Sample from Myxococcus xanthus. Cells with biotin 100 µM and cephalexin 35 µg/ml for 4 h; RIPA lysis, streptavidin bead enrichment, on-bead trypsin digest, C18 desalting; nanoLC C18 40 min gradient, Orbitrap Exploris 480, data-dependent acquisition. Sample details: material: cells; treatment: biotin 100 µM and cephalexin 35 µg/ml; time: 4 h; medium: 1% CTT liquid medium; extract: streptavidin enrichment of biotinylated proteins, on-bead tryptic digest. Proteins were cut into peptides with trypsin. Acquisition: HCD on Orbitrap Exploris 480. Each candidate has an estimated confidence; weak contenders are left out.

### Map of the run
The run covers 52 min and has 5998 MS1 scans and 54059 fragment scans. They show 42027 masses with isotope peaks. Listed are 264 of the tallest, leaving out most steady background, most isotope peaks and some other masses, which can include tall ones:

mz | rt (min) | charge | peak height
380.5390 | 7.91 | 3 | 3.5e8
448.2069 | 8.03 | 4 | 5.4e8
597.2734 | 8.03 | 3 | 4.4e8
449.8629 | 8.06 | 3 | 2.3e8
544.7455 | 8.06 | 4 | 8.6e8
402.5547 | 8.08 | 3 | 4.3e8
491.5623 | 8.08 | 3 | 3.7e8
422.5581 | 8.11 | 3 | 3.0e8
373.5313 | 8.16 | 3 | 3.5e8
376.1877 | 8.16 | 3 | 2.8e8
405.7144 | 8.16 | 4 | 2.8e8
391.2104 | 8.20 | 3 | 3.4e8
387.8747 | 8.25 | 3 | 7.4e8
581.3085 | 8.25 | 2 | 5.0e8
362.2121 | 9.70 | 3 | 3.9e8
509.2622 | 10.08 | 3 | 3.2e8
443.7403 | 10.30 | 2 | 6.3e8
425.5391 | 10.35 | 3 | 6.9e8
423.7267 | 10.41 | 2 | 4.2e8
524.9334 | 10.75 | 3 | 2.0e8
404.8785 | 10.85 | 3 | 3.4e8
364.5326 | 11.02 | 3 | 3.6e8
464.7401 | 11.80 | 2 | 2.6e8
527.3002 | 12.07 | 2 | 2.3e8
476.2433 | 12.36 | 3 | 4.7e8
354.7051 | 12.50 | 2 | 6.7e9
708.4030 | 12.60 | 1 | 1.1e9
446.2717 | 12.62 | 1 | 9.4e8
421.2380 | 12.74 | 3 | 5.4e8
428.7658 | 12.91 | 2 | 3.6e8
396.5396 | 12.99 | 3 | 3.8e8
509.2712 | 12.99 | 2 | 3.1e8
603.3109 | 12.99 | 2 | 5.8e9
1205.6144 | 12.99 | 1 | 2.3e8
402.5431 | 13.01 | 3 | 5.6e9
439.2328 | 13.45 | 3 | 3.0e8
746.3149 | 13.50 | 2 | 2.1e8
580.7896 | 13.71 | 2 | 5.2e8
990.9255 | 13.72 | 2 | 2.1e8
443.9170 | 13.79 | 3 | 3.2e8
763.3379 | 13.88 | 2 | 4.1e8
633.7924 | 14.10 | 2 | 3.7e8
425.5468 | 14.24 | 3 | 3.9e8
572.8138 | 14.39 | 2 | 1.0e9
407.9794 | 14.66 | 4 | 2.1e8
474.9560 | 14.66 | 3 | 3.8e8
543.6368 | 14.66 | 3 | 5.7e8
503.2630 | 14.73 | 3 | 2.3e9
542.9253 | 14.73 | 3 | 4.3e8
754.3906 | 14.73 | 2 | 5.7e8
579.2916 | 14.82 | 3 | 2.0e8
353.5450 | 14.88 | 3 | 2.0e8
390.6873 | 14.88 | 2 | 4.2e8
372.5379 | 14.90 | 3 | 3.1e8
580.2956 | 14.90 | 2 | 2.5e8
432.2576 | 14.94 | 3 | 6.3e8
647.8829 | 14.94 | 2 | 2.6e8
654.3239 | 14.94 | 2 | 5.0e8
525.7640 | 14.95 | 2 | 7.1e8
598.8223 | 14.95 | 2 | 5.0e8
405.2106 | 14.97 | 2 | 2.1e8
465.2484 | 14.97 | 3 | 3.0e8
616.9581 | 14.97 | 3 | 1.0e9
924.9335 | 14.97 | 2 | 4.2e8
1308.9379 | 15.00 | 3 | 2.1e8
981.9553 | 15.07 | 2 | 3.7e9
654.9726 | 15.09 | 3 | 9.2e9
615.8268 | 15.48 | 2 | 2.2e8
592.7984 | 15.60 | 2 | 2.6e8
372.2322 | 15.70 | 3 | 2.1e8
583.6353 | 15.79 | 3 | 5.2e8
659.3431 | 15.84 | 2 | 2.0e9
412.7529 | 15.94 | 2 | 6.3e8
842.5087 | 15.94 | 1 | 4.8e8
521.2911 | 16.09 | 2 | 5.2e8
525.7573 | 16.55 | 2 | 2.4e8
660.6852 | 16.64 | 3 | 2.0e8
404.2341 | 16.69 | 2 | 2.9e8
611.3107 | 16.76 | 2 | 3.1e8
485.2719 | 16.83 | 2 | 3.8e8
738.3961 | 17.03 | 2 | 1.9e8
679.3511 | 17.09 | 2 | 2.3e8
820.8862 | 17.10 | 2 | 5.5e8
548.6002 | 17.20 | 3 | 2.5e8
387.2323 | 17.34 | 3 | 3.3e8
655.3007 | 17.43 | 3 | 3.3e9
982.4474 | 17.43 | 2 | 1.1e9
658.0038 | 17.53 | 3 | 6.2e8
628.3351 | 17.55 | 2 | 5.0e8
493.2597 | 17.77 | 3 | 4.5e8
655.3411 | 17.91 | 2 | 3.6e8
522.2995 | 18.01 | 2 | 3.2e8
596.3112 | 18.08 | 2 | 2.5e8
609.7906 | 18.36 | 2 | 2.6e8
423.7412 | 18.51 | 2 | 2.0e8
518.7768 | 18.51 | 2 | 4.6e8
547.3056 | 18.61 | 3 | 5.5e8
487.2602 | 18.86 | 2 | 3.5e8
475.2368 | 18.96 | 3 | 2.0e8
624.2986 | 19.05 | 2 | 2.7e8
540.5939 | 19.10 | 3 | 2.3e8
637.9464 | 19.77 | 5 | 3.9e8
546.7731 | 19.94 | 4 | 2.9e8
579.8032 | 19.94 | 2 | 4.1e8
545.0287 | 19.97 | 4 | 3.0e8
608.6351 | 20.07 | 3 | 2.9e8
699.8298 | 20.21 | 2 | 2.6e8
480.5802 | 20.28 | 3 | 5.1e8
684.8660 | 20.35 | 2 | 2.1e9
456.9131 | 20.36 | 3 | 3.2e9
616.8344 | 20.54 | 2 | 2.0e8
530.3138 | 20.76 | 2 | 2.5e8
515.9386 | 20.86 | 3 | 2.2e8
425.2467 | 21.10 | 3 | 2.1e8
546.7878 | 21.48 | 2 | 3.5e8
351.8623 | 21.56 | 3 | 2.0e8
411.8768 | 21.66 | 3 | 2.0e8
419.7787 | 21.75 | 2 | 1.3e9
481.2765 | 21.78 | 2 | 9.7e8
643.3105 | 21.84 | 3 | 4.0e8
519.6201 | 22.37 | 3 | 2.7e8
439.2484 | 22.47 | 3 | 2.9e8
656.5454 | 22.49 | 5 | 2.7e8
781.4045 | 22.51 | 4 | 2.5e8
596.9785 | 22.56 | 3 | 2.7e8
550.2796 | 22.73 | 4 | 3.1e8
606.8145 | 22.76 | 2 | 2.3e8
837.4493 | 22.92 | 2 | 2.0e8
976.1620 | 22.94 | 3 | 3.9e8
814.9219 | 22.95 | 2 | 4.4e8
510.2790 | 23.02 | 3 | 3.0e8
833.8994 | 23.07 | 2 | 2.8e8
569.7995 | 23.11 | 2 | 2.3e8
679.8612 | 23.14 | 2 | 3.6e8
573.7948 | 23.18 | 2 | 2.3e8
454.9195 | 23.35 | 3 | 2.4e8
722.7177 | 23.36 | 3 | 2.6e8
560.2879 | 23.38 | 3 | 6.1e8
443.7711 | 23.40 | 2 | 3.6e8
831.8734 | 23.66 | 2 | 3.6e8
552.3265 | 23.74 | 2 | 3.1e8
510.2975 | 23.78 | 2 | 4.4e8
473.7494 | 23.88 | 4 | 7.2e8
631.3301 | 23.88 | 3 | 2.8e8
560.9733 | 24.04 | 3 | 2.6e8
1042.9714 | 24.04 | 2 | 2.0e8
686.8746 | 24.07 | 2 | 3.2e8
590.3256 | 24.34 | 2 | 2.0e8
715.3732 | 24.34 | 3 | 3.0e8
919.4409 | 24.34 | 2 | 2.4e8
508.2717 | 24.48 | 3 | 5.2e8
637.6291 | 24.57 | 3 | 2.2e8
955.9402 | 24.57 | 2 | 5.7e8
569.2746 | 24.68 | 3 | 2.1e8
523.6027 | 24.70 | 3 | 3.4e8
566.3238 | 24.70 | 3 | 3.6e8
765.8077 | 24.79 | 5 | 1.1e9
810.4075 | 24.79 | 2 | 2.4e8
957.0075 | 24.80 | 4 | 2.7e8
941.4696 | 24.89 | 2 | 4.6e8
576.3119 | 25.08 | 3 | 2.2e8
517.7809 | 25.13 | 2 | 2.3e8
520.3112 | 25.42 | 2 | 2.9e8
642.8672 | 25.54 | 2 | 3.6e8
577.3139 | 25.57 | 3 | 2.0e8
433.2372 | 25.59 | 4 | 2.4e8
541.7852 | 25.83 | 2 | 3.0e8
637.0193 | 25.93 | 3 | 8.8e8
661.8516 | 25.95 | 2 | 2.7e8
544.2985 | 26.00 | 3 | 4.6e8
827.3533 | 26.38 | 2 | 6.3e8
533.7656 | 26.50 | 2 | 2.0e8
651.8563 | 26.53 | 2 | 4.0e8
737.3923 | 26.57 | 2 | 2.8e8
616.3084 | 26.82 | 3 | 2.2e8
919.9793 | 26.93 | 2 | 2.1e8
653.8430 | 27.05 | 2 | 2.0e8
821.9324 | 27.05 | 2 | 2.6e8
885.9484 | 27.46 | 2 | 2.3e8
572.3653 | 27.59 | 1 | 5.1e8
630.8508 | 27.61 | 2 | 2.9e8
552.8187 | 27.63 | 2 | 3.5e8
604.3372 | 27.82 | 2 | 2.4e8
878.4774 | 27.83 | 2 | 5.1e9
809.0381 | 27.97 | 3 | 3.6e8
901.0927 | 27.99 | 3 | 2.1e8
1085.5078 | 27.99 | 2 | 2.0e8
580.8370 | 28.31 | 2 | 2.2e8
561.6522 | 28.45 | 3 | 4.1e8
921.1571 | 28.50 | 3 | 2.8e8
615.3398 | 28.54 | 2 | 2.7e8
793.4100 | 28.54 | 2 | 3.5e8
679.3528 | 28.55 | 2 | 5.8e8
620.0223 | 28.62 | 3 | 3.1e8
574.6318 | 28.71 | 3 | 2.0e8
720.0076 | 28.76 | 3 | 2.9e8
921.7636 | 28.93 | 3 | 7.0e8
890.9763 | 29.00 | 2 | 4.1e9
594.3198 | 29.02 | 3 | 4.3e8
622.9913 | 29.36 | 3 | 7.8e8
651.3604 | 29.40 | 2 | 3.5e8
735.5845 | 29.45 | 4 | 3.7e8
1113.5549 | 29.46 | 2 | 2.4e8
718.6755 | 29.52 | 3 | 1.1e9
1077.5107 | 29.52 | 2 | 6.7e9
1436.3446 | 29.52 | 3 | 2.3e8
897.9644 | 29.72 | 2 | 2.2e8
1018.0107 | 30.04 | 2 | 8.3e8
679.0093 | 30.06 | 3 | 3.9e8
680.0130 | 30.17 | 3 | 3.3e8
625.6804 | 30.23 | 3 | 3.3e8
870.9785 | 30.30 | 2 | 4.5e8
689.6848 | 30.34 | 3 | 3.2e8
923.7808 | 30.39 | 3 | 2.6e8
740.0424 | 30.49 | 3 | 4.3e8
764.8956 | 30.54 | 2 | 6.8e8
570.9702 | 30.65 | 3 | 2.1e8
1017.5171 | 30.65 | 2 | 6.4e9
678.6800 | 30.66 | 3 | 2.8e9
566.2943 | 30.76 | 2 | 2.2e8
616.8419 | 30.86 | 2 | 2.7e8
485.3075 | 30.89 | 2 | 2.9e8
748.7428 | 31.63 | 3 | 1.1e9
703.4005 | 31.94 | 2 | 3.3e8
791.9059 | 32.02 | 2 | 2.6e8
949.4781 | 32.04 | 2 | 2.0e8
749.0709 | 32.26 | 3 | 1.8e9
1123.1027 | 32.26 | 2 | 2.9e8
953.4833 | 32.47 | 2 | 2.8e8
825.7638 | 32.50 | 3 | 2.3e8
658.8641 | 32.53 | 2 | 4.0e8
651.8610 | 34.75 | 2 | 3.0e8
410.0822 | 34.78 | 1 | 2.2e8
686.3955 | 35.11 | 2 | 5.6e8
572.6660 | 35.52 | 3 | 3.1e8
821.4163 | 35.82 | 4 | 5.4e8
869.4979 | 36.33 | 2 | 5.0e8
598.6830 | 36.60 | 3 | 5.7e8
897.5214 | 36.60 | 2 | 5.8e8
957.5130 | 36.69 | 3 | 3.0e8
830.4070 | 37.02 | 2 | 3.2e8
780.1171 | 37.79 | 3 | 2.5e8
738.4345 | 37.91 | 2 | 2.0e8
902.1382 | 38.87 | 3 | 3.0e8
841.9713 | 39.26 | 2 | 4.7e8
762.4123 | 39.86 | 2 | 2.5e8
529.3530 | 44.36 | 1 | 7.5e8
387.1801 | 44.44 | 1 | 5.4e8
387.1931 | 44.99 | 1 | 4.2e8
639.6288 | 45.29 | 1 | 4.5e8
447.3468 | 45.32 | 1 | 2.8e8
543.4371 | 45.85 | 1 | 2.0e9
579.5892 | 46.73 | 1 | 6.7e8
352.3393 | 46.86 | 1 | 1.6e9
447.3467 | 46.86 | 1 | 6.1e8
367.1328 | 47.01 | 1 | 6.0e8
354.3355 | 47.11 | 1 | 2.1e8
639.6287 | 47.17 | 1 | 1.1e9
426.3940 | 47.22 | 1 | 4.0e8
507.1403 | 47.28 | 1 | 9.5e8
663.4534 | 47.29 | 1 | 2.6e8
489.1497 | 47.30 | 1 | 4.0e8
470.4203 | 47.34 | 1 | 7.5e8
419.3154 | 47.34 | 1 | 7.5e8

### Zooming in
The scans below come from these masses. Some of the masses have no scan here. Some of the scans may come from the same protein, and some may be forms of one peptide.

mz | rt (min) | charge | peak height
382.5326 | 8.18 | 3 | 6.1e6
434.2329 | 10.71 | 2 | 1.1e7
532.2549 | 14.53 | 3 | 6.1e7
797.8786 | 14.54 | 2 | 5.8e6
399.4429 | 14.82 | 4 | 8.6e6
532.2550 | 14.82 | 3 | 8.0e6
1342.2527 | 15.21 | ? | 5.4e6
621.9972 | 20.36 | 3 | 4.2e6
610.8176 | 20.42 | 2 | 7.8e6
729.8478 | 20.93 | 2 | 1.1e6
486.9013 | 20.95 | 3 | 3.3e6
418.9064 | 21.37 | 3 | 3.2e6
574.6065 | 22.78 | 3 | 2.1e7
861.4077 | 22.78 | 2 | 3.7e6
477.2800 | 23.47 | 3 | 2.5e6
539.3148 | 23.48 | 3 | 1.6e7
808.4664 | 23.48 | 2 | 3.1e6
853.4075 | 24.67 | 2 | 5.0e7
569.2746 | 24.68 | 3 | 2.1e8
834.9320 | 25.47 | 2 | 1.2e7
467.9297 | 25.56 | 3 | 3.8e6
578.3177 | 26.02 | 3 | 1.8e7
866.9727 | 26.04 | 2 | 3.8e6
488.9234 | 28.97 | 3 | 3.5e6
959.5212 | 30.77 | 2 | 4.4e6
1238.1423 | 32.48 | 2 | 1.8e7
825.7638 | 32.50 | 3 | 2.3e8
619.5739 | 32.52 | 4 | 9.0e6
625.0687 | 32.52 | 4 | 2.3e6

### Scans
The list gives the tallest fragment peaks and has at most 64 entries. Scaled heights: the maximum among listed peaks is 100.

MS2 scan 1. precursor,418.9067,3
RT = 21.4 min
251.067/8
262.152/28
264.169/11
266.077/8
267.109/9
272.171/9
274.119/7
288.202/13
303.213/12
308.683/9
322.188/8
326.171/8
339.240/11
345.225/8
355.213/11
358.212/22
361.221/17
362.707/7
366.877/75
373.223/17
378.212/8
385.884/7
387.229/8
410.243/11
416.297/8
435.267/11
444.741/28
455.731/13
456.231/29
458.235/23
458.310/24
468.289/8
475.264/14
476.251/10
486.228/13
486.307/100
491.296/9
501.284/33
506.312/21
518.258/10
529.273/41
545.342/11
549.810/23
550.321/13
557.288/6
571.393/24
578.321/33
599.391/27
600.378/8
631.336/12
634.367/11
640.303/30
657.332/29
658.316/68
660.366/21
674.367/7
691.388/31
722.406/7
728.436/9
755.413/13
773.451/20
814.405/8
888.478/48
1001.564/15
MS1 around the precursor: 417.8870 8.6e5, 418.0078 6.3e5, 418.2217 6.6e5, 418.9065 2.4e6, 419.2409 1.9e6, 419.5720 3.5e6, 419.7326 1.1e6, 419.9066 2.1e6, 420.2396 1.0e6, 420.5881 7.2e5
Peaks accounted for: [(303.213, "y2 +KR"), (416.297, "y3 +I"), (545.342, "y4 +E"), (660.366, "y5 +D"), (773.451, "y6 +L"), (387.229, "y6++"), (888.478, "y7 +D"), (444.741, "y7++"), (1001.564, "y8 +I"), (501.284, "y8++"), (549.810, "y9++ +P"), (366.877, "y9+++"), (578.321, "y10++ +G"), (385.884, "y10+++"), (264.169, "y4-H2O++"), (326.171, "internal PID")]
Leading candidate: VGPIDLDEIKR (0.99)

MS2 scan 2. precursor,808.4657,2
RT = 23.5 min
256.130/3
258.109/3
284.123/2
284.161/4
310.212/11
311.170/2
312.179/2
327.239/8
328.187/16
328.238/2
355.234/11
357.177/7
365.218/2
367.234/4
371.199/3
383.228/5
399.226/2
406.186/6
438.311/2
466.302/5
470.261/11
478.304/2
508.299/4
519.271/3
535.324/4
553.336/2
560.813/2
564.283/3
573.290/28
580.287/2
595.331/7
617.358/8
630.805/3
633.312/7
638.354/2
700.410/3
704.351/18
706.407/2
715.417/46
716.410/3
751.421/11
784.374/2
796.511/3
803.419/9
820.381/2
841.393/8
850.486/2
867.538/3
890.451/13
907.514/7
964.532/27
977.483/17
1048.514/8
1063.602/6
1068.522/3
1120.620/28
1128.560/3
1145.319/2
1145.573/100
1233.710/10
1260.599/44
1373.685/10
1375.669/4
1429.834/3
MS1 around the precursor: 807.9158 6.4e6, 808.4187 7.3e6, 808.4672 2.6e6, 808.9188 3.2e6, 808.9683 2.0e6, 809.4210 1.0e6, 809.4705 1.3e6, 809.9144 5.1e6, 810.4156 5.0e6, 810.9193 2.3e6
Peaks accounted for: [(312.179, "y2 +HR"), (508.299, "y4 +PV"), (595.331, "y5 +S"), (751.421, "y7 +GV"), (850.486, "y8 +V"), (907.514, "y9 +G"), (964.532, "y10 +G"), (1063.602, "y11 +V"), (1120.620, "y12 +G"), (560.813, "y12++"), (1233.710, "y13 +I"), (617.358, "y13++"), (1429.834, "y15 +PV"), (715.417, "y15++"), (284.161, "b3 +SVP"), (383.228, "b4 +V"), (553.336, "b6 +IG"), (706.407, "y15-H2O++"), (365.218, "b4-H2O"), (478.304, "b5-H2O"), (535.324, "b6-H2O"), (310.212, "internal PVI"), (367.234, "internal PVIG"), (466.302, "internal PVIGV")]
Leading candidate: SVPVIGVGGVGVSPVHR (0.99)
Looks chimeric with: AAVIDPASSVANLC(cam)AR, 2+, precursor 807.91. Ions: b4 355.234, y3 406.186, b5 470.261, y4 519.271, y5 633.312, b7 638.354, y6 704.351, y7 803.419, y8 890.451, y9 977.483, y10 1048.514, y11 1145.573, y12 1260.599, y13 1373.685

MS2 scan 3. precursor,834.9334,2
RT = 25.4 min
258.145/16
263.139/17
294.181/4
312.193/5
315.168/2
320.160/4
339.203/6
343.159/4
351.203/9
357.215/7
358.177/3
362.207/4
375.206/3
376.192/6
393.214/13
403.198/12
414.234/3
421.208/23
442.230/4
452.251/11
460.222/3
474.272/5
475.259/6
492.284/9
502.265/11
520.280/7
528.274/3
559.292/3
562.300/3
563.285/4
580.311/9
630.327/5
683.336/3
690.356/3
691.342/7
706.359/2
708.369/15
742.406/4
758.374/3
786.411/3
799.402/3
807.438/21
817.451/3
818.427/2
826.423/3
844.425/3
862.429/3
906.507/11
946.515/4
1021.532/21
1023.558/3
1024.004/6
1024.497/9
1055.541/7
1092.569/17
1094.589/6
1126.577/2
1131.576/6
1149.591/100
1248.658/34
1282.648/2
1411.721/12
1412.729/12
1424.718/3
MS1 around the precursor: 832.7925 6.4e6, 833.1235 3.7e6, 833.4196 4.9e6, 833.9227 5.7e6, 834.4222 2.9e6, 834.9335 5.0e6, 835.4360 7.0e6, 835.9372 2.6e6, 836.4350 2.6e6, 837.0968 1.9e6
Peaks accounted for: [(351.203, "y3 +FGK"), (452.251, "y4 +T"), (580.311, "y5 +Q"), (708.369, "y6 +Q"), (807.438, "y7 +V"), (906.507, "y8 +V"), (1021.532, "y9 +D"), (1092.569, "y10 +A"), (1149.591, "y11 +G"), (1248.658, "y12 +V"), (1411.721, "y13 +Y"), (706.359, "y13++"), (258.145, "b3 +GTV"), (421.208, "b4 +Y"), (520.280, "b5 +V"), (862.429, "b9"), (562.300, "y5-H2O"), (563.285, "y5-NH3"), (690.356, "y6-H2O"), (691.342, "y6-NH3"), (1131.576, "y11-H2O"), (403.198, "b4-H2O"), (502.265, "b5-H2O"), (559.292, "b6-H2O"), (630.327, "b7-H2O"), (844.425, "b9-H2O"), (393.214, "a4"), (492.284, "a5"), (826.423, "p-NH3++"), (263.139, "internal VY"), (320.160, "internal YVG"), (343.159, "internal VGAD"), (362.207, "internal VYV"), (442.230, "internal DVVQ"), (1412.729, "y13 isotope")]
Leading candidate: GTVYVGADVVQQTFGK (0.99)

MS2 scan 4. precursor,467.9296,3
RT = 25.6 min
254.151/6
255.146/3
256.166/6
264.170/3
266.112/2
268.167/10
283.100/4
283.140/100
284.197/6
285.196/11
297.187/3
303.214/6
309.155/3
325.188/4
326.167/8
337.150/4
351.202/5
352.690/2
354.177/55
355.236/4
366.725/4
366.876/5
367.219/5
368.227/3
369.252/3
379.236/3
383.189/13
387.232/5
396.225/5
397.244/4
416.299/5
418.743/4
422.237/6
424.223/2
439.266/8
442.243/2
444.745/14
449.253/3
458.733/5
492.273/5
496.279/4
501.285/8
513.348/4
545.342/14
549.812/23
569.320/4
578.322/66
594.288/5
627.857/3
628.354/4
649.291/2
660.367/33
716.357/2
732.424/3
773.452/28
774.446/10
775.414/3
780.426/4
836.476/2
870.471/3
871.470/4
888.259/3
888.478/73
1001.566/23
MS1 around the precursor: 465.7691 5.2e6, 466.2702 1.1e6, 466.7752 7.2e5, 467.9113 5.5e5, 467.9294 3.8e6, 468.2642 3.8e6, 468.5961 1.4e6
Relative to scan 1, this peptide measures about 147.07 Da heavier. The peaks in common include that scan's y6++, y7, y7++, y8, y8++, y9++, y9+++ and y10++.
Peaks accounted for: [(303.214, "y2 +KR"), (416.299, "y3 +I"), (545.342, "y4 +E"), (660.367, "y5 +D"), (773.452, "y6 +L"), (387.232, "y6++"), (888.478, "y7 +D"), (444.745, "y7++"), (1001.566, "y8 +I"), (501.285, "y8++"), (549.812, "y9++ +P"), (366.876, "y9+++"), (578.322, "y10++ +G"), (627.857, "y11++ +V"), (264.170, "y4-H2O++"), (870.471, "y7-H2O"), (569.320, "y10-H2O++"), (254.151, "internal VGP"), (268.167, "internal GPI"), (628.354, "y11++ isotope")]
Leading candidate: FVGPIDLDEIKR (0.99)

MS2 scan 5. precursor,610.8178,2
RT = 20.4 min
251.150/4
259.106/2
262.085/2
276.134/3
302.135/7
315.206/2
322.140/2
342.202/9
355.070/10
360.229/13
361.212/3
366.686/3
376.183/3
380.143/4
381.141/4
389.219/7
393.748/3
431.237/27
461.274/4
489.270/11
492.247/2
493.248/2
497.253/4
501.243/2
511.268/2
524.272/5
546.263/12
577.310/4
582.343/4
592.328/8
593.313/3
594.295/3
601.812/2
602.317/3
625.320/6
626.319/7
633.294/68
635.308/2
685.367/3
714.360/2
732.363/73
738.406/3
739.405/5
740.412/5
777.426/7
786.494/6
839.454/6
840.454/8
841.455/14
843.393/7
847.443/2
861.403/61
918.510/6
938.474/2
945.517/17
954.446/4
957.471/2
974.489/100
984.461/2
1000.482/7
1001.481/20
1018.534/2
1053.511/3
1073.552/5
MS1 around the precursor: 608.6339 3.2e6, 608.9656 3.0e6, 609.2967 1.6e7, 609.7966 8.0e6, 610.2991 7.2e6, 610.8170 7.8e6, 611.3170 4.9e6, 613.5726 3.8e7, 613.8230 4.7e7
Peaks accounted for: [(431.237, "y4"), (546.263, "y5 +D"), (633.294, "y6 +S"), (732.363, "y7 +V"), (366.686, "y7++"), (861.403, "y8 +E"), (974.489, "y9 +L"), (1073.552, "y10 +V"), (360.229, "b3 +FVL"), (489.270, "b4 +E"), (843.393, "y8-H2O"), (957.471, "b9-H2O"), (461.274, "a4"), (601.812, "p-H2O++"), (302.135, "internal VSD"), (342.202, "internal VLE"), (602.317, "p-H2O++ isotope")]
Leading candidate: FVLEVSDGQAR (0.99)
Looks chimeric with: AFC(cam)TLTYDVK, 2+, precursor 609.29. Ions: y4 524.272, y5 625.320, y6 738.406, y7 839.454

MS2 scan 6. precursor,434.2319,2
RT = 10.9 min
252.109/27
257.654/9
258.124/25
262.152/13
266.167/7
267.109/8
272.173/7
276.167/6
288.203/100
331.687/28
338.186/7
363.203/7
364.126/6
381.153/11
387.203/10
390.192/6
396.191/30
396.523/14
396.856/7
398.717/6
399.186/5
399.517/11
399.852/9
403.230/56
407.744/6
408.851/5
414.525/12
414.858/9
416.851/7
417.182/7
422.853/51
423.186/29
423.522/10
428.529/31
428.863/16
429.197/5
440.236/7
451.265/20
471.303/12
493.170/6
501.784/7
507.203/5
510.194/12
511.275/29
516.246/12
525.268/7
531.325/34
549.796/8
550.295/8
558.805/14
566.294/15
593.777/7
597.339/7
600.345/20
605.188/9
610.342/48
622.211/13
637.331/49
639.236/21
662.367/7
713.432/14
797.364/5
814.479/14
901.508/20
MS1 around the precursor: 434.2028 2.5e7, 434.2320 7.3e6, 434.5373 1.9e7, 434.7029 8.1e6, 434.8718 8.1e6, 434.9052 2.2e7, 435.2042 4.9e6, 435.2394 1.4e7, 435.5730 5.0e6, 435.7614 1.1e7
Peaks accounted for: [(440.236, "y3 +QHR"), (511.275, "y4 +A"), (610.342, "y5 +V"), (398.717, "y6++ +W"), (258.124, "b2 +AW")]
Leading candidate: AWVAQHR (0.90)
Looks chimeric with: NHEEEMKDLR, 3+, precursor 434.20. Ions: b2 252.109, y2 288.203, b3 381.153, y3 403.230, b4 510.194, y4 531.325, b5 639.236, y5 662.367

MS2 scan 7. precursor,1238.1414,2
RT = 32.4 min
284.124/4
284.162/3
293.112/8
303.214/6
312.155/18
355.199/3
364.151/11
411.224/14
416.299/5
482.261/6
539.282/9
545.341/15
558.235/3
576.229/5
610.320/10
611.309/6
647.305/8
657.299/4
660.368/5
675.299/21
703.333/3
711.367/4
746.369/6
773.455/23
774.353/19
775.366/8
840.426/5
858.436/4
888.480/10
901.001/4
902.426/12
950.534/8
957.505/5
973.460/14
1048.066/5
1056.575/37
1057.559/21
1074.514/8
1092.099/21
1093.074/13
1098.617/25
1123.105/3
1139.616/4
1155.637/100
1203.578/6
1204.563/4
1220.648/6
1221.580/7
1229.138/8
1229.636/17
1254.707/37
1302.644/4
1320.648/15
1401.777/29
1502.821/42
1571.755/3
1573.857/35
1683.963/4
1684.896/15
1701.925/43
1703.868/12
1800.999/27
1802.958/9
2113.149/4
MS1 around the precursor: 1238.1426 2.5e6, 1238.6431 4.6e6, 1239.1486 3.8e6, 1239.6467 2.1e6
Relative to scan 4, the neutral mass is about 1073.50 Da heavier. Shared peaks include that scan's y2, y3, y4, y5, y6 and y7.
Peaks accounted for: [(303.214, "y2 +KR"), (416.299, "y3 +I"), (545.341, "y4 +E"), (660.368, "y5 +D"), (773.455, "y6 +L"), (888.480, "y7 +D"), (1098.617, "y9 +PI"), (1155.637, "y10 +G"), (1254.707, "y11 +V"), (1401.777, "y12 +F"), (1502.821, "y13 +T"), (1573.857, "y14 +A"), (1701.925, "y15 +Q"), (1800.999, "y16 +V"), (901.001, "y16++"), (950.534, "y17++ +V"), (1056.575, "y19++ +PD"), (1092.099, "y20++ +A"), (293.112, "b2 +YE"), (364.151, "b3 +A"), (576.229, "b5 +PD"), (675.299, "b6 +V"), (902.426, "b8 +VQ"), (973.460, "b9 +A"), (1074.514, "b10 +T"), (1221.580, "b11 +F"), (1320.648, "b12 +V"), (1684.896, "y15-NH3"), (1048.066, "y19-NH3++"), (1203.578, "b11-H2O"), (1204.563, "b11-NH3"), (1302.644, "b12-H2O"), (647.305, "a6"), (1229.138, "p-H2O++"), (1229.636, "p-NH3++"), (284.124, "internal APD"), (312.155, "internal PDV"), (411.224, "internal PDVV"), (539.282, "internal PDVVQ"), (610.320, "internal PDVVQA")]
Leading candidate: YEAPDVVQATFVGPIDLDEIKR (0.99)

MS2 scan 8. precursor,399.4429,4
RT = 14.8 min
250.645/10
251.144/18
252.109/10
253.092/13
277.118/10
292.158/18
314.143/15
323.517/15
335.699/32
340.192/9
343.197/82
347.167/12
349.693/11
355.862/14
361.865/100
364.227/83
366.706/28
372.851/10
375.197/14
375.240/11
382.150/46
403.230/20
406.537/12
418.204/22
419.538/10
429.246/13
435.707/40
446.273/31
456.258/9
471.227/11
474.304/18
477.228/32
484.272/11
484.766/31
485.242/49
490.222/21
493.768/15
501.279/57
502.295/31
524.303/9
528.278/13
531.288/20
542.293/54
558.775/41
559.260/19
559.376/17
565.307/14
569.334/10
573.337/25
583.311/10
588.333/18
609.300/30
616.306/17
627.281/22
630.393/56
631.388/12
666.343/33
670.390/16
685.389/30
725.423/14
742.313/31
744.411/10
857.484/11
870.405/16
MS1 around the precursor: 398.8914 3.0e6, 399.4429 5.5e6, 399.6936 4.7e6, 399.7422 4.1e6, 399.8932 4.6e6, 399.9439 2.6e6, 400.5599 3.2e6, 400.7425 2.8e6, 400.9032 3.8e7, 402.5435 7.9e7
Peaks accounted for: [(375.197, "y3 +EAR"), (490.222, "y4 +D"), (627.281, "y5 +H"), (314.143, "y5++"), (742.313, "y6 +D"), (870.405, "y7 +K"), (435.707, "y7++"), (485.242, "y8++ +V"), (558.775, "y9++ +F"), (372.851, "y9+++"), (609.300, "y10++ +T"), (406.537, "y10+++"), (277.118, "b2 +FE"), (343.197, "internal VKD"), (375.240, "internal FVK")]
Leading candidate: FETTFVKDHDEAR (0.99)
Looks chimeric with: NKDGIPAVVER, 3+, precursor 399.89. Ions: y3 403.230, y4 502.295, b5 528.278, y5 573.337, y6 670.390

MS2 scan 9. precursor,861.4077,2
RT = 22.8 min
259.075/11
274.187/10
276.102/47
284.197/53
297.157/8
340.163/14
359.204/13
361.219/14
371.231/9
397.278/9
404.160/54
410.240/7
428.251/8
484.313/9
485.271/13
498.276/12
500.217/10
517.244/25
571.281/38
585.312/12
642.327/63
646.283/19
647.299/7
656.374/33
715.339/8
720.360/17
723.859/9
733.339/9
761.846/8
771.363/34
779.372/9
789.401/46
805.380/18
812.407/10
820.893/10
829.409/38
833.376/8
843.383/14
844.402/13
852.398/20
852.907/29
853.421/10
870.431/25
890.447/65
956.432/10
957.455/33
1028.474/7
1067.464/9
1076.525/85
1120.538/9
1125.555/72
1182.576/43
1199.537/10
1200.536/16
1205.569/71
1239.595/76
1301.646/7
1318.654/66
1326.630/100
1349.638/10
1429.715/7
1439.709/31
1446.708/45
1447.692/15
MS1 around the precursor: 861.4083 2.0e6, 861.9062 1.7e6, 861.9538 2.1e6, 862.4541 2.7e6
Peaks accounted for: [(274.187, "y2 +VR"), (361.219, "y3 +S"), (498.276, "y4 +H"), (585.312, "y5 +S"), (642.327, "y6 +G"), (789.401, "y7 +F"), (890.447, "y8 +T"), (1076.525, "y9 +W"), (1205.569, "y10 +E"), (1318.654, "y11 +L"), (1446.708, "y12 +Q"), (723.859, "y12++"), (276.102, "b2 +M(ox)Q"), (404.160, "b3 +Q"), (517.244, "b4 +L"), (646.283, "b5 +E"), (715.339, "y12-NH3++"), (779.372, "y13-NH3++"), (259.075, "b2-NH3"), (340.163, "b3-CH4SO"), (500.217, "b4-NH3"), (829.409, "p-CH4SO++"), (852.398, "p-H2O++"), (852.907, "p-H2O++ isotope")]
Leading candidate: M(ox)QQLEWTFGSHSVR (0.99)

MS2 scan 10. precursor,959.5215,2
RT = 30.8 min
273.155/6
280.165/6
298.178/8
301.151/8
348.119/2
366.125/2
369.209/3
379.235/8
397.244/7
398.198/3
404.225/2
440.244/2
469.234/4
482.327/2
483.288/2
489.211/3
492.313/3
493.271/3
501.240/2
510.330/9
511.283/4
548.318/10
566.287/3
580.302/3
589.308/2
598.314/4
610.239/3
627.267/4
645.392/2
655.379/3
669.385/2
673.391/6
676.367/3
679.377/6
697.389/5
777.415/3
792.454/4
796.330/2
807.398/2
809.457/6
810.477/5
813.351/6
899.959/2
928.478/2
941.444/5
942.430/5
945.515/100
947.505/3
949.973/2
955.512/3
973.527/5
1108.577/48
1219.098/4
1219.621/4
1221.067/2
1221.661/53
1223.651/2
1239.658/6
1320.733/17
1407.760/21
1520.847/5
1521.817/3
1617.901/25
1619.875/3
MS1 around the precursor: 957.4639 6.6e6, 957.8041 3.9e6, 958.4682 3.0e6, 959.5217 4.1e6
Peaks accounted for: [(548.318, "y4"), (676.367, "y5 +Q"), (777.415, "y6 +T"), (945.515, "y8 +PA"), (1108.577, "y9 +Y"), (1221.661, "y10 +L"), (1320.733, "y11 +V"), (1407.760, "y12 +S"), (1520.847, "y13 +L"), (1617.901, "y14 +P"), (809.457, "y14++"), (301.151, "b4"), (398.198, "b5 +P"), (511.283, "b6 +L"), (598.314, "b7 +S"), (697.389, "b8 +V"), (810.477, "b9 +L"), (973.527, "b10 +Y"), (928.478, "y8-NH3"), (493.271, "b6-H2O"), (580.302, "b7-H2O"), (679.377, "b8-H2O"), (792.454, "b9-H2O"), (955.512, "b10-H2O"), (273.155, "a4"), (483.288, "a6"), (280.165, "internal PLS-H2O"), (298.178, "internal PLS"), (397.244, "internal PLSV"), (510.330, "internal PLSVL"), (673.391, "internal PLSVLY")]
Leading candidate: ATGAPLSVLYPATQPLYR (0.99)

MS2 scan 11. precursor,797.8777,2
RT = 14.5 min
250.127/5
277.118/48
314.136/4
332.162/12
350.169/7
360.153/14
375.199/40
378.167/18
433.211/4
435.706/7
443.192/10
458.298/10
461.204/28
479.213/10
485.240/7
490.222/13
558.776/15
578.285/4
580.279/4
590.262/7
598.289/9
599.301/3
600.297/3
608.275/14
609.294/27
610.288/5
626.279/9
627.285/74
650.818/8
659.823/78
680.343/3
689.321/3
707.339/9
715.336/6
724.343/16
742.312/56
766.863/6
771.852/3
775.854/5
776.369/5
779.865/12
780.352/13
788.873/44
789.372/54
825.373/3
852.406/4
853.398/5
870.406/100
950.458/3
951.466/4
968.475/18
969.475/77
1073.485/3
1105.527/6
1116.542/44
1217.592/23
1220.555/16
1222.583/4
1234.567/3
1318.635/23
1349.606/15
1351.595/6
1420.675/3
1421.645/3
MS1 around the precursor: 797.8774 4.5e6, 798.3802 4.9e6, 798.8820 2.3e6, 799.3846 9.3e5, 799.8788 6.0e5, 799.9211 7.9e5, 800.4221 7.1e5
The same neutral mass as scan 8, in a different charge state and at about the same time. Shared peaks include scan 8's y4, y5, y6, y7, y7++, y8++, y9++ and y10++.
Peaks accounted for: [(375.199, "y3 +EAR"), (490.222, "y4 +D"), (627.285, "y5 +H"), (742.312, "y6 +D"), (870.406, "y7 +K"), (435.706, "y7++"), (969.475, "y8 +V"), (485.240, "y8++"), (1116.542, "y9 +F"), (558.776, "y9++"), (1217.592, "y10 +T"), (609.294, "y10++"), (1318.635, "y11 +T"), (659.823, "y11++"), (724.343, "y12++ +E"), (277.118, "b2 +FE"), (378.167, "b3 +T"), (479.213, "b4 +T"), (626.279, "b5 +F"), (968.475, "b8 +VKD"), (1105.527, "b9 +H"), (1220.555, "b10 +D"), (1349.606, "b11 +E"), (951.466, "y8-H2O"), (600.297, "y10-H2O++"), (650.818, "y11-H2O++"), (715.336, "y12-H2O++"), (360.153, "b3-H2O"), (461.204, "b4-H2O"), (608.275, "b5-H2O"), (707.339, "b6-H2O"), (950.458, "b8-H2O"), (350.169, "a3"), (598.289, "a5"), (788.873, "p-H2O++"), (789.372, "p-NH3++")]
Leading candidate: FETTFVKDHDEAR (0.99)

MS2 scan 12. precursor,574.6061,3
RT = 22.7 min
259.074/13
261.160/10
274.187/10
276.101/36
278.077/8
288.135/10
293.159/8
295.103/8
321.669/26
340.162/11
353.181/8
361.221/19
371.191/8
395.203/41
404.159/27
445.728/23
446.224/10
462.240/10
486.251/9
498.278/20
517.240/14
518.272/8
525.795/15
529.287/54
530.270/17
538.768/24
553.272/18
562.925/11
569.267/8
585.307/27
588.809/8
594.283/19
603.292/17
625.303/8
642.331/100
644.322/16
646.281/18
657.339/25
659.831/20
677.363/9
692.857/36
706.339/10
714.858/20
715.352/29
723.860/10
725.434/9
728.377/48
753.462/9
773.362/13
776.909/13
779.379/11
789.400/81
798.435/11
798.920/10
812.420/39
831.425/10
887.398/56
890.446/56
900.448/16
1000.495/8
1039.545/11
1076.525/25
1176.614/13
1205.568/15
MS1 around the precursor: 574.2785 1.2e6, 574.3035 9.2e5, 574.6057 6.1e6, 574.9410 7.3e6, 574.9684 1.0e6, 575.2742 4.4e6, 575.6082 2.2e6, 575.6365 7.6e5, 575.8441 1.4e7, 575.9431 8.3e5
Same neutral mass as scan 9, at another charge and at about the same time. Shared peaks include scan 9's y4, y5, y6, y7, y8, y9, y10 and y12++.
Peaks accounted for: [(274.187, "y2 +VR"), (361.221, "y3 +S"), (498.278, "y4 +H"), (585.307, "y5 +S"), (293.159, "y5++"), (642.331, "y6 +G"), (321.669, "y6++"), (789.400, "y7 +F"), (395.203, "y7++"), (890.446, "y8 +T"), (445.728, "y8++"), (1076.525, "y9 +W"), (538.768, "y9++"), (1205.568, "y10 +E"), (603.292, "y10++"), (659.831, "y11++ +L"), (723.860, "y12++ +Q"), (276.101, "b2 +M(ox)Q"), (404.159, "b3 +Q"), (517.240, "b4 +L"), (646.281, "b5 +E"), (625.303, "y6-NH3"), (594.283, "y10-H2O++"), (714.858, "y12-H2O++"), (715.352, "y12-NH3++"), (779.379, "y13-NH3++"), (259.074, "b2-NH3"), (340.162, "b3-CH4SO"), (553.272, "p-CH4SO+++"), (288.135, "internal WT"), (353.181, "internal QLE-H2O"), (371.191, "internal QLE")]
Leading candidate: M(ox)QQLEWTFGSHSVR (0.99)

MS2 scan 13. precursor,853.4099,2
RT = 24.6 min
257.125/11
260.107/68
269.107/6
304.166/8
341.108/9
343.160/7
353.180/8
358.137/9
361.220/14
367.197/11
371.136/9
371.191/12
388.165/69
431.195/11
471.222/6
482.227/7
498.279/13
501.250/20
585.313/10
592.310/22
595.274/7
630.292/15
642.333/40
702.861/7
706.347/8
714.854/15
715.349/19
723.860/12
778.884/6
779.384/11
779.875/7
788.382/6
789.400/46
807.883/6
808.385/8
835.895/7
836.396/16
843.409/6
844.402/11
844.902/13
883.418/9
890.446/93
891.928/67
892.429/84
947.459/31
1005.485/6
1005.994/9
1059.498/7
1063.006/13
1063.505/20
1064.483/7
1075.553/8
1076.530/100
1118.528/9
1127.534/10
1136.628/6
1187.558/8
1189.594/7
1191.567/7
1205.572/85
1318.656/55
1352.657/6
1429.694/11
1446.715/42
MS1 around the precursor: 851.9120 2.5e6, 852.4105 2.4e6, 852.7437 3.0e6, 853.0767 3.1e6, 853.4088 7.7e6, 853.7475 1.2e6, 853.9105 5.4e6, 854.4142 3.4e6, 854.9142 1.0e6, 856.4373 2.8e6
Relative to scan 12, the neutral mass is about 15.99 Da lighter. The peaks in common include that scan's y4, y5, y6, y7, y8, y9, y10 and y12++. Moved by the same mass: that scan's b2 to 260.107, b3 to 388.165, b4 to 501.250, b5 to 630.292.
Peaks accounted for: [(361.220, "y3 +SVR"), (498.279, "y4 +H"), (585.313, "y5 +S"), (642.333, "y6 +G"), (789.400, "y7 +F"), (890.446, "y8 +T"), (1076.530, "y9 +W"), (1205.572, "y10 +E"), (1318.656, "y11 +L"), (1446.715, "y12 +Q"), (723.860, "y12++"), (260.107, "b2 +MQ"), (388.165, "b3 +Q"), (501.250, "b4 +L"), (630.292, "b5 +E"), (1064.483, "b8 +WTF"), (1059.498, "y9-NH3"), (1187.558, "y10-H2O"), (1429.694, "y12-NH3"), (714.854, "y12-H2O++"), (715.349, "y12-NH3++"), (778.884, "y13-H2O++"), (779.384, "y13-NH3++"), (371.136, "b3-NH3"), (844.402, "p-H2O++"), (844.902, "p-NH3++"), (257.125, "internal QQ"), (353.180, "internal QLE-H2O"), (371.191, "internal QLE")]
Leading candidate: MQQLEWTFGSHSVR (0.99)

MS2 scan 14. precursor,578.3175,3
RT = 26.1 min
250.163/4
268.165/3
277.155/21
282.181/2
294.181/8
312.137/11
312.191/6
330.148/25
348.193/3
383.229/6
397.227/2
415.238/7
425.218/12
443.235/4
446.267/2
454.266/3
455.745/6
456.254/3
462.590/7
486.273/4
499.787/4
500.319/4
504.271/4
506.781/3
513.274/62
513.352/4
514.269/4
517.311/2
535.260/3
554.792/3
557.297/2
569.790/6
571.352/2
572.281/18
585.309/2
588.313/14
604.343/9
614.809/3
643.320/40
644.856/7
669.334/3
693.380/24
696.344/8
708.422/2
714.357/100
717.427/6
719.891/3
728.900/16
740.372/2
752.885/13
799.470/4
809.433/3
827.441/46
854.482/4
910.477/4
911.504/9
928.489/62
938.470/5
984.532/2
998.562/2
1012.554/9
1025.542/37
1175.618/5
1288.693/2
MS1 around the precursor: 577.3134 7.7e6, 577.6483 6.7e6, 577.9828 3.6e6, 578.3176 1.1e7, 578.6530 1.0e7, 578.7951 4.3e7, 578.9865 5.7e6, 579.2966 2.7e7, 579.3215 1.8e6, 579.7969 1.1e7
Peaks accounted for: [(446.267, "y4"), (517.311, "y5 +A"), (604.343, "y6 +S"), (717.427, "y7 +L"), (854.482, "y8 +H"), (911.504, "y9 +G"), (456.254, "y9++"), (1012.554, "y10 +T"), (506.781, "y10++"), (1175.618, "y11 +Y"), (588.313, "y11++"), (1288.693, "y12 +L"), (644.856, "y12++"), (693.380, "y13++ +P"), (462.590, "y13+++"), (728.900, "y14++ +A"), (486.273, "y14+++"), (277.155, "b2 +YL"), (348.193, "b3 +A"), (719.891, "y14-H2O++"), (282.181, "internal LAP"), (669.334, "internal PLYTGH")]
Leading candidate: YLAPLYTGHLSAASLR (0.99)
Looks chimeric with: MPTIAAFSYR, 2+, precursor 578.79. Ions: b3 330.148, y3 425.218, b4 443.235, b5 514.269, y4 572.281, b6 585.309, y5 643.320, y6 714.357, y7 827.441, y8 928.489, y9 1025.542

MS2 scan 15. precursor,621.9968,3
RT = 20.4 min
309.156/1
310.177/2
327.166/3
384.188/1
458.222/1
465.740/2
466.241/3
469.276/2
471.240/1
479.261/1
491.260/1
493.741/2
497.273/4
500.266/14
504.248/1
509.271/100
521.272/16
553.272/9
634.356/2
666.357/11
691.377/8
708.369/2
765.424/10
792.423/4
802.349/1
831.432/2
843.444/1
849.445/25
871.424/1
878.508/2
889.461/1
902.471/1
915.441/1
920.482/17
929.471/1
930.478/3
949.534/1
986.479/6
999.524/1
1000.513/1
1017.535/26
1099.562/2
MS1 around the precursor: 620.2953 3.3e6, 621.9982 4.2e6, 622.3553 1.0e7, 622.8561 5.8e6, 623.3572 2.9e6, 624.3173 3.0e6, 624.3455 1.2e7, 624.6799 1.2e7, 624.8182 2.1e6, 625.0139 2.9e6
Peaks accounted for: [(466.241, "y3 +YQR"), (553.272, "y4 +S"), (666.357, "y5 +L"), (765.424, "y6 +V"), (878.508, "y7 +I"), (915.441, "b8"), (458.222, "b8++"), (986.479, "b9 +A"), (493.741, "b9++"), (1099.562, "b10 +I"), (831.432, "y14-H2O++")]
Leading candidate: AIEEKDTQAIVLSYQR (0.90)
Looks chimeric with: LIPAGTGLPNYK, 2+, precursor 622.35. Ions: y2 310.177, y4 521.272, y5 634.356, y6 691.377, y7 792.423, y8 849.445, y9 920.482, y10 1017.535

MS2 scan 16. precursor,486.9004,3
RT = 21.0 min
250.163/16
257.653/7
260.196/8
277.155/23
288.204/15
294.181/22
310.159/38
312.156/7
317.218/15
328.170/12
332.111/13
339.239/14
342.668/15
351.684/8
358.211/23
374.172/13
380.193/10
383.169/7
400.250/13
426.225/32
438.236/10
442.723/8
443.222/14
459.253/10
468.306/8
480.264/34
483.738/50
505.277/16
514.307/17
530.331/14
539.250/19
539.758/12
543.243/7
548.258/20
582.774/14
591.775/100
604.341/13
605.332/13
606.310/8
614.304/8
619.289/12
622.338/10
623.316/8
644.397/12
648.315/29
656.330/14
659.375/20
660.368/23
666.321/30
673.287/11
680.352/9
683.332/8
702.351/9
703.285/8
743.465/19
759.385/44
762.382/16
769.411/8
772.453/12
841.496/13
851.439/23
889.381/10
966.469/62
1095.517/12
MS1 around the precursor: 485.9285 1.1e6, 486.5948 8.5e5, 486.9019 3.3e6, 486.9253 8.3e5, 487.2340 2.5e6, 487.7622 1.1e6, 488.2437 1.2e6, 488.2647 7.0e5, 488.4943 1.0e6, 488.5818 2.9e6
Peaks accounted for: [(294.181, "y2 +FK"), (480.264, "y3 +W"), (666.321, "y5 +AD"), (851.439, "y7 +GK"), (426.225, "y7++"), (966.469, "y8 +N(deam)"), (483.738, "y8++"), (1095.517, "y9 +E"), (548.258, "y9++"), (591.775, "y10++ +S"), (648.315, "y11++ +L"), (277.155, "b2 +YL"), (539.250, "y9-H2O++"), (582.774, "y10-H2O++"), (332.111, "internal SEN(deam)")]
Leading candidate: YLSEN(deam)GKADWFK (0.99)

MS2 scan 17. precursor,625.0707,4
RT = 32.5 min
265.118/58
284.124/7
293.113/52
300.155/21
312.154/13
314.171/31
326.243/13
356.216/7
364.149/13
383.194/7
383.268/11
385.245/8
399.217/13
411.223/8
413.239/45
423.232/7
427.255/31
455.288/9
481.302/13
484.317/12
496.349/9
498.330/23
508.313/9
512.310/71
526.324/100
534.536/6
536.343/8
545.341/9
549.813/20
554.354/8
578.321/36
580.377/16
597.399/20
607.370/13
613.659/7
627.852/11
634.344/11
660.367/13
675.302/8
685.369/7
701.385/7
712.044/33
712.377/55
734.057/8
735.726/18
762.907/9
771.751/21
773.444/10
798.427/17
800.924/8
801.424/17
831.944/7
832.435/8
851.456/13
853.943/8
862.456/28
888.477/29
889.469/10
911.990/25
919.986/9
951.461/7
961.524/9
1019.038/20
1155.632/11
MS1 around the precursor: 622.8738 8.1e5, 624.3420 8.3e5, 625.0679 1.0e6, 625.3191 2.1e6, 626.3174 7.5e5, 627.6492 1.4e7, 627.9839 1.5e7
Peaks accounted for: -
Leading candidate: none found

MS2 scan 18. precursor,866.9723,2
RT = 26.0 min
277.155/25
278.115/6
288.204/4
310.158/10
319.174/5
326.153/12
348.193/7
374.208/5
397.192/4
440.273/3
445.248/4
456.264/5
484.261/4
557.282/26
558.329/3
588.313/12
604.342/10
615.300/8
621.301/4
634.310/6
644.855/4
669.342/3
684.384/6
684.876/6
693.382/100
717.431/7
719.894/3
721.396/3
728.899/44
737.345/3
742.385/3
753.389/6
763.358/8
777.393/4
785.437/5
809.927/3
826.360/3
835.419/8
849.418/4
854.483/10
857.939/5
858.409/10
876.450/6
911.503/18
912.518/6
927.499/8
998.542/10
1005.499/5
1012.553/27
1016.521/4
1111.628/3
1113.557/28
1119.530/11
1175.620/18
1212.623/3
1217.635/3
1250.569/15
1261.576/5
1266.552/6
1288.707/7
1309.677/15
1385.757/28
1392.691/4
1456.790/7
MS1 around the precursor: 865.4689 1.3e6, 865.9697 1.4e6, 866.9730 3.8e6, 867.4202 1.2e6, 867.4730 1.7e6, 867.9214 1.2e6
The same neutral mass as scan 14, in a different charge state and at about the same time. The peaks in common include that scan's y9, y10, y11, y11++, y12, y12++, y13++ and y14++.
Peaks accounted for: [(288.204, "y2 +LR"), (604.342, "y6"), (717.431, "y7 +L"), (854.483, "y8 +H"), (911.503, "y9 +G"), (1012.553, "y10 +T"), (1175.620, "y11 +Y"), (588.313, "y11++"), (1288.707, "y12 +L"), (644.855, "y12++"), (1385.757, "y13 +P"), (693.382, "y13++"), (1456.790, "y14 +A"), (728.899, "y14++"), (785.437, "y15++ +L"), (277.155, "b2 +YL"), (348.193, "b3 +A"), (445.248, "b4 +P"), (558.329, "b5 +L"), (721.396, "b6 +Y"), (1016.521, "b9 +TGH"), (719.894, "y14-H2O++"), (374.208, "internal PLY")]
Leading candidate: YLAPLYTGHLSAASLR (0.99)

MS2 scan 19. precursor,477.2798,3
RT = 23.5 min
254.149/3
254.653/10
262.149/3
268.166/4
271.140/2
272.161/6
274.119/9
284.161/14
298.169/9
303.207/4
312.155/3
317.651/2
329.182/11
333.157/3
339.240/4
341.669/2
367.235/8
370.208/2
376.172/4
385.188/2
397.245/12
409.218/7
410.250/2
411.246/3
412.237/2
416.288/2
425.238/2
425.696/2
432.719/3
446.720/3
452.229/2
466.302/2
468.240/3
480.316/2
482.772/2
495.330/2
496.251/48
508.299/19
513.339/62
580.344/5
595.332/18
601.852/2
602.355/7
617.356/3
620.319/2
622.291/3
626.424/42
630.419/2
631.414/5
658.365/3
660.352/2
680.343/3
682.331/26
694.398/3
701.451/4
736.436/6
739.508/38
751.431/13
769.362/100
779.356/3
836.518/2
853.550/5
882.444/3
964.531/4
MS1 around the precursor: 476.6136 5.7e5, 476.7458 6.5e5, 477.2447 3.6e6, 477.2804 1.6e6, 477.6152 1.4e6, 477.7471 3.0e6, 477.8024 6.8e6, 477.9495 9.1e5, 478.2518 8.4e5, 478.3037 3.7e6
Against scan 2, the neutral mass is about 186.10 Da lighter. The two peak together, so the shorter may have broken off the longer in the ion source. The peaks in common include that scan's y4, y5, y10 and y13++. Moved by the same mass: that scan's b6 to 367.235 (b4 here).
Peaks accounted for: [(411.246, "y3 +VHR"), (508.299, "y4 +P"), (254.653, "y4++"), (595.332, "y5 +S"), (298.169, "y5++"), (694.398, "y6 +V"), (964.531, "y10"), (482.772, "y10++"), (617.356, "y13++ +IGV"), (367.235, "b4"), (466.302, "b5 +V"), (580.344, "b7 +GG"), (736.436, "b9 +VG"), (339.240, "a4")]
Leading candidate: PVIGVGGVGVSPVHR (0.99)

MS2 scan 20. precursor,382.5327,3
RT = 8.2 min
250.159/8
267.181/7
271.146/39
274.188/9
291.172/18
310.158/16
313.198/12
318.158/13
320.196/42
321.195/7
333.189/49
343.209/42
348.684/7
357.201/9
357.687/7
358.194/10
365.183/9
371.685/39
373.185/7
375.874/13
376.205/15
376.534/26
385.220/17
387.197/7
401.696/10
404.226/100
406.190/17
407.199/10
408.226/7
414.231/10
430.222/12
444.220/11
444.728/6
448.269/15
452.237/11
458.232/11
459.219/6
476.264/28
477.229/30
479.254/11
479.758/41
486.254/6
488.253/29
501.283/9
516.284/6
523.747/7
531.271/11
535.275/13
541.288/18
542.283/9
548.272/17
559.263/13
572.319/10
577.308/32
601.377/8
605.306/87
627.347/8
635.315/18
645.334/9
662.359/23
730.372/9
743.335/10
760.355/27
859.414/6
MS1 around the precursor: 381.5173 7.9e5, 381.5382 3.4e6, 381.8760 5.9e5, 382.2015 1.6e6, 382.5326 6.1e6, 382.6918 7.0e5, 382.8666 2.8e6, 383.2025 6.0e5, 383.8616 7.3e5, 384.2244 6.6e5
Peaks accounted for: [(333.189, "y3 +GTR"), (404.226, "y4 +A"), (541.288, "y5 +H"), (271.146, "y5++"), (313.198, "b3 +RVG"), (476.264, "b4 +Y"), (605.306, "b5 +E"), (371.685, "b6++ +H"), (387.197, "y4-NH3"), (477.229, "b9-H2O++"), (448.269, "a4"), (577.308, "a5")]
Leading candidate: RVGYEHAGTR (0.99)

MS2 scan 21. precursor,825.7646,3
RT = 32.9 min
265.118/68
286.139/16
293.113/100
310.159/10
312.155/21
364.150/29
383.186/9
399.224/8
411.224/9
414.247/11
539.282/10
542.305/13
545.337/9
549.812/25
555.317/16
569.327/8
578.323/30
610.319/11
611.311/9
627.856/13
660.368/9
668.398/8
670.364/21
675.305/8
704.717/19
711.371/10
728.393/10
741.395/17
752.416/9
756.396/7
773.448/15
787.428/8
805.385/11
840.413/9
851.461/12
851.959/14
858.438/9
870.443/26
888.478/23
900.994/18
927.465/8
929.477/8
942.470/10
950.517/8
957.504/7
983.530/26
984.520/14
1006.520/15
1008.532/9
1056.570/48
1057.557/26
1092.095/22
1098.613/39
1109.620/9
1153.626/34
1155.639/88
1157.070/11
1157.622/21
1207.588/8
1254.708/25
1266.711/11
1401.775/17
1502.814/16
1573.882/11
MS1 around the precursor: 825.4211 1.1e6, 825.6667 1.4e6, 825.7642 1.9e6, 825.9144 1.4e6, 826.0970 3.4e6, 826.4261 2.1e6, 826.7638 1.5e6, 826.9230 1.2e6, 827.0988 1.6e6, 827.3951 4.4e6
Same neutral mass as scan 7, in a different charge state and at about the same time. Recurring here: scan 7's y9, y10, y11, y12, y13, y16++, y19++ and y20++.
Peaks accounted for: [(545.337, "y4"), (660.368, "y5 +D"), (773.448, "y6 +L"), (888.478, "y7 +D"), (1098.613, "y9 +PI"), (549.812, "y9++"), (1155.639, "y10 +G"), (578.323, "y10++"), (1254.708, "y11 +V"), (627.856, "y11++"), (1401.775, "y12 +F"), (1502.814, "y13 +T"), (787.428, "y14++ +A"), (851.461, "y15++ +Q"), (900.994, "y16++ +V"), (1056.570, "y19++ +PDV"), (704.717, "y19+++"), (1092.095, "y20++ +A"), (728.393, "y20+++"), (293.113, "b2 +YE"), (364.150, "b3 +A"), (675.305, "b6 +PDV"), (265.118, "a2"), (312.155, "internal PDV"), (411.224, "internal PDVV"), (539.282, "internal PDVVQ"), (610.319, "internal PDVVQA"), (851.959, "y15++ isotope")]
Leading candidate: YEAPDVVQATFVGPIDLDEIKR (0.99)

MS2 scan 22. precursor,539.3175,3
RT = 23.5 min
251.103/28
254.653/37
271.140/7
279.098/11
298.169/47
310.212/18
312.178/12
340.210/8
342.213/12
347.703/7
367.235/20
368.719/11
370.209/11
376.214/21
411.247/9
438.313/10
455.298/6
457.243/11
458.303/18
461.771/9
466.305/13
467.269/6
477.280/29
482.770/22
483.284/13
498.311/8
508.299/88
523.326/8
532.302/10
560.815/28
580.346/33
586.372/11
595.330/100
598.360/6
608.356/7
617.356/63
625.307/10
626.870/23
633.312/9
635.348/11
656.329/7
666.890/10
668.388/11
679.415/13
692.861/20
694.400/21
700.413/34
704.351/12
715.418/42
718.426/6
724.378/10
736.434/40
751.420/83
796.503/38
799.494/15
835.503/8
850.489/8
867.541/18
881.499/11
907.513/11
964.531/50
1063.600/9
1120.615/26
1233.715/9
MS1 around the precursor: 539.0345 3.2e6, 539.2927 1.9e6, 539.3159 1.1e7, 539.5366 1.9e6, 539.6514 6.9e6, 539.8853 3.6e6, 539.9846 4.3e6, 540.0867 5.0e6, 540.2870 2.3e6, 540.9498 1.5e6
Same neutral mass as scan 2, at another charge and at about the same time. Shared peaks include scan 2's y9, y10, y11, y12, y12++, y13, y13++ and y15++.
Peaks accounted for: [(312.178, "y2 +HR"), (411.247, "y3 +V"), (508.299, "y4 +P"), (254.653, "y4++"), (595.330, "y5 +S"), (298.169, "y5++"), (694.400, "y6 +V"), (347.703, "y6++"), (751.420, "y7 +G"), (376.214, "y7++"), (850.489, "y8 +V"), (907.513, "y9 +G"), (964.531, "y10 +G"), (482.770, "y10++"), (1063.600, "y11 +V"), (532.302, "y11++"), (1120.615, "y12 +G"), (560.815, "y12++"), (1233.715, "y13 +I"), (617.356, "y13++"), (666.890, "y14++ +V"), (715.418, "y15++ +P"), (477.280, "y15+++"), (608.356, "y13-H2O++"), (271.140, "internal GVGG"), (310.212, "internal PVI"), (367.235, "internal PVIG"), (466.305, "internal PVIGV"), (523.326, "internal PVIGVG")]
Leading candidate: SVPVIGVGGVGVSPVHR (0.90)

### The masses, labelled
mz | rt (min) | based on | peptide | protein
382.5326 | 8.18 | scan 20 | RVGYEHAGTR | Acetyltransferase, GNAT family (Q1D035)
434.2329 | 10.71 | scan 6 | AWVAQHR | STAS/SEC14 domain-containing protein (Q1CW13)
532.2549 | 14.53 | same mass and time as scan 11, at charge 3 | FETTFVKDHDEAR | STAS/SEC14 domain-containing protein (Q1CW13)
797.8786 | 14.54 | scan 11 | FETTFVKDHDEAR | STAS/SEC14 domain-containing protein (Q1CW13)
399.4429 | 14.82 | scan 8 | FETTFVKDHDEAR | STAS/SEC14 domain-containing protein (Q1CW13)
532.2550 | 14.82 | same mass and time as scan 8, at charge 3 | FETTFVKDHDEAR | STAS/SEC14 domain-containing protein (Q1CW13)
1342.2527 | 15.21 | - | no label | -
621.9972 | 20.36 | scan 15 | AIEEKDTQAIVLSYQR | Acetyltransferase, GNAT family (Q1D035)
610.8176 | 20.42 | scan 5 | FVLEVSDGQAR | Acetyltransferase, GNAT family (Q1D035)
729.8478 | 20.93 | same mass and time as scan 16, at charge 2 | YLSEN(deam)GKADWFK | STAS/SEC14 domain-containing protein (Q1CW13)
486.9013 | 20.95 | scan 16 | YLSEN(deam)GKADWFK | STAS/SEC14 domain-containing protein (Q1CW13)
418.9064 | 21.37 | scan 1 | VGPIDLDEIKR | STAS/SEC14 domain-containing protein (Q1CW13)
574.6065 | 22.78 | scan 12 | M(ox)QQLEWTFGSHSVR | STAS/SEC14 domain-containing protein (Q1CW13)
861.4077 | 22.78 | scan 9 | M(ox)QQLEWTFGSHSVR | STAS/SEC14 domain-containing protein (Q1CW13)
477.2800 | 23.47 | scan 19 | PVIGVGGVGVSPVHR | Acetyltransferase, GNAT family (Q1D035)
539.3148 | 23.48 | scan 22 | SVPVIGVGGVGVSPVHR | Acetyltransferase, GNAT family (Q1D035)
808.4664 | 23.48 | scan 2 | SVPVIGVGGVGVSPVHR | Acetyltransferase, GNAT family (Q1D035)
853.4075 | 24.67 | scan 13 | MQQLEWTFGSHSVR | STAS/SEC14 domain-containing protein (Q1CW13)
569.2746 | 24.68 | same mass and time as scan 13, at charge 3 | MQQLEWTFGSHSVR | STAS/SEC14 domain-containing protein (Q1CW13)
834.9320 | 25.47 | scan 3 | GTVYVGADVVQQTFGK | STAS/SEC14 domain-containing protein (Q1CW13)
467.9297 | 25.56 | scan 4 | FVGPIDLDEIKR | STAS/SEC14 domain-containing protein (Q1CW13)
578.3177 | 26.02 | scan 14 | YLAPLYTGHLSAASLR | Acetyltransferase, GNAT family (Q1D035)
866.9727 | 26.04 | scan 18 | YLAPLYTGHLSAASLR | Acetyltransferase, GNAT family (Q1D035)
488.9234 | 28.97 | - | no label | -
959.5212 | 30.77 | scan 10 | ATGAPLSVLYPATQPLYR | Acetyltransferase, GNAT family (Q1D035)
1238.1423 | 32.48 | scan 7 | YEAPDVVQATFVGPIDLDEIKR | STAS/SEC14 domain-containing protein (Q1CW13)
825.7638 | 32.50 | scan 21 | YEAPDVVQATFVGPIDLDEIKR | STAS/SEC14 domain-containing protein (Q1CW13)
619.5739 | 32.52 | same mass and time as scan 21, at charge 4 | YEAPDVVQATFVGPIDLDEIKR | STAS/SEC14 domain-containing protein (Q1CW13)
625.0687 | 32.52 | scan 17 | no label | -

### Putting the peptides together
- Scans 1, 3, 4, 6, 7, 8, 9, 11, 12, 13, 16 and 21: 8 peptides of STAS/SEC14 domain-containing protein (MXAN_7297, Q1CW13). These scans cover residues 14-49, 82-109 and 123-142 of its 150 residues.
- Scans 2, 5, 10, 14, 15, 18, 19, 20 and 22: 7 peptides of Acetyltransferase, GNAT family (MXAN_5851, Q1D035). These scans cover residues 82-98, 116-143, 164-179, 332-342 and 357-372 of its 402 residues.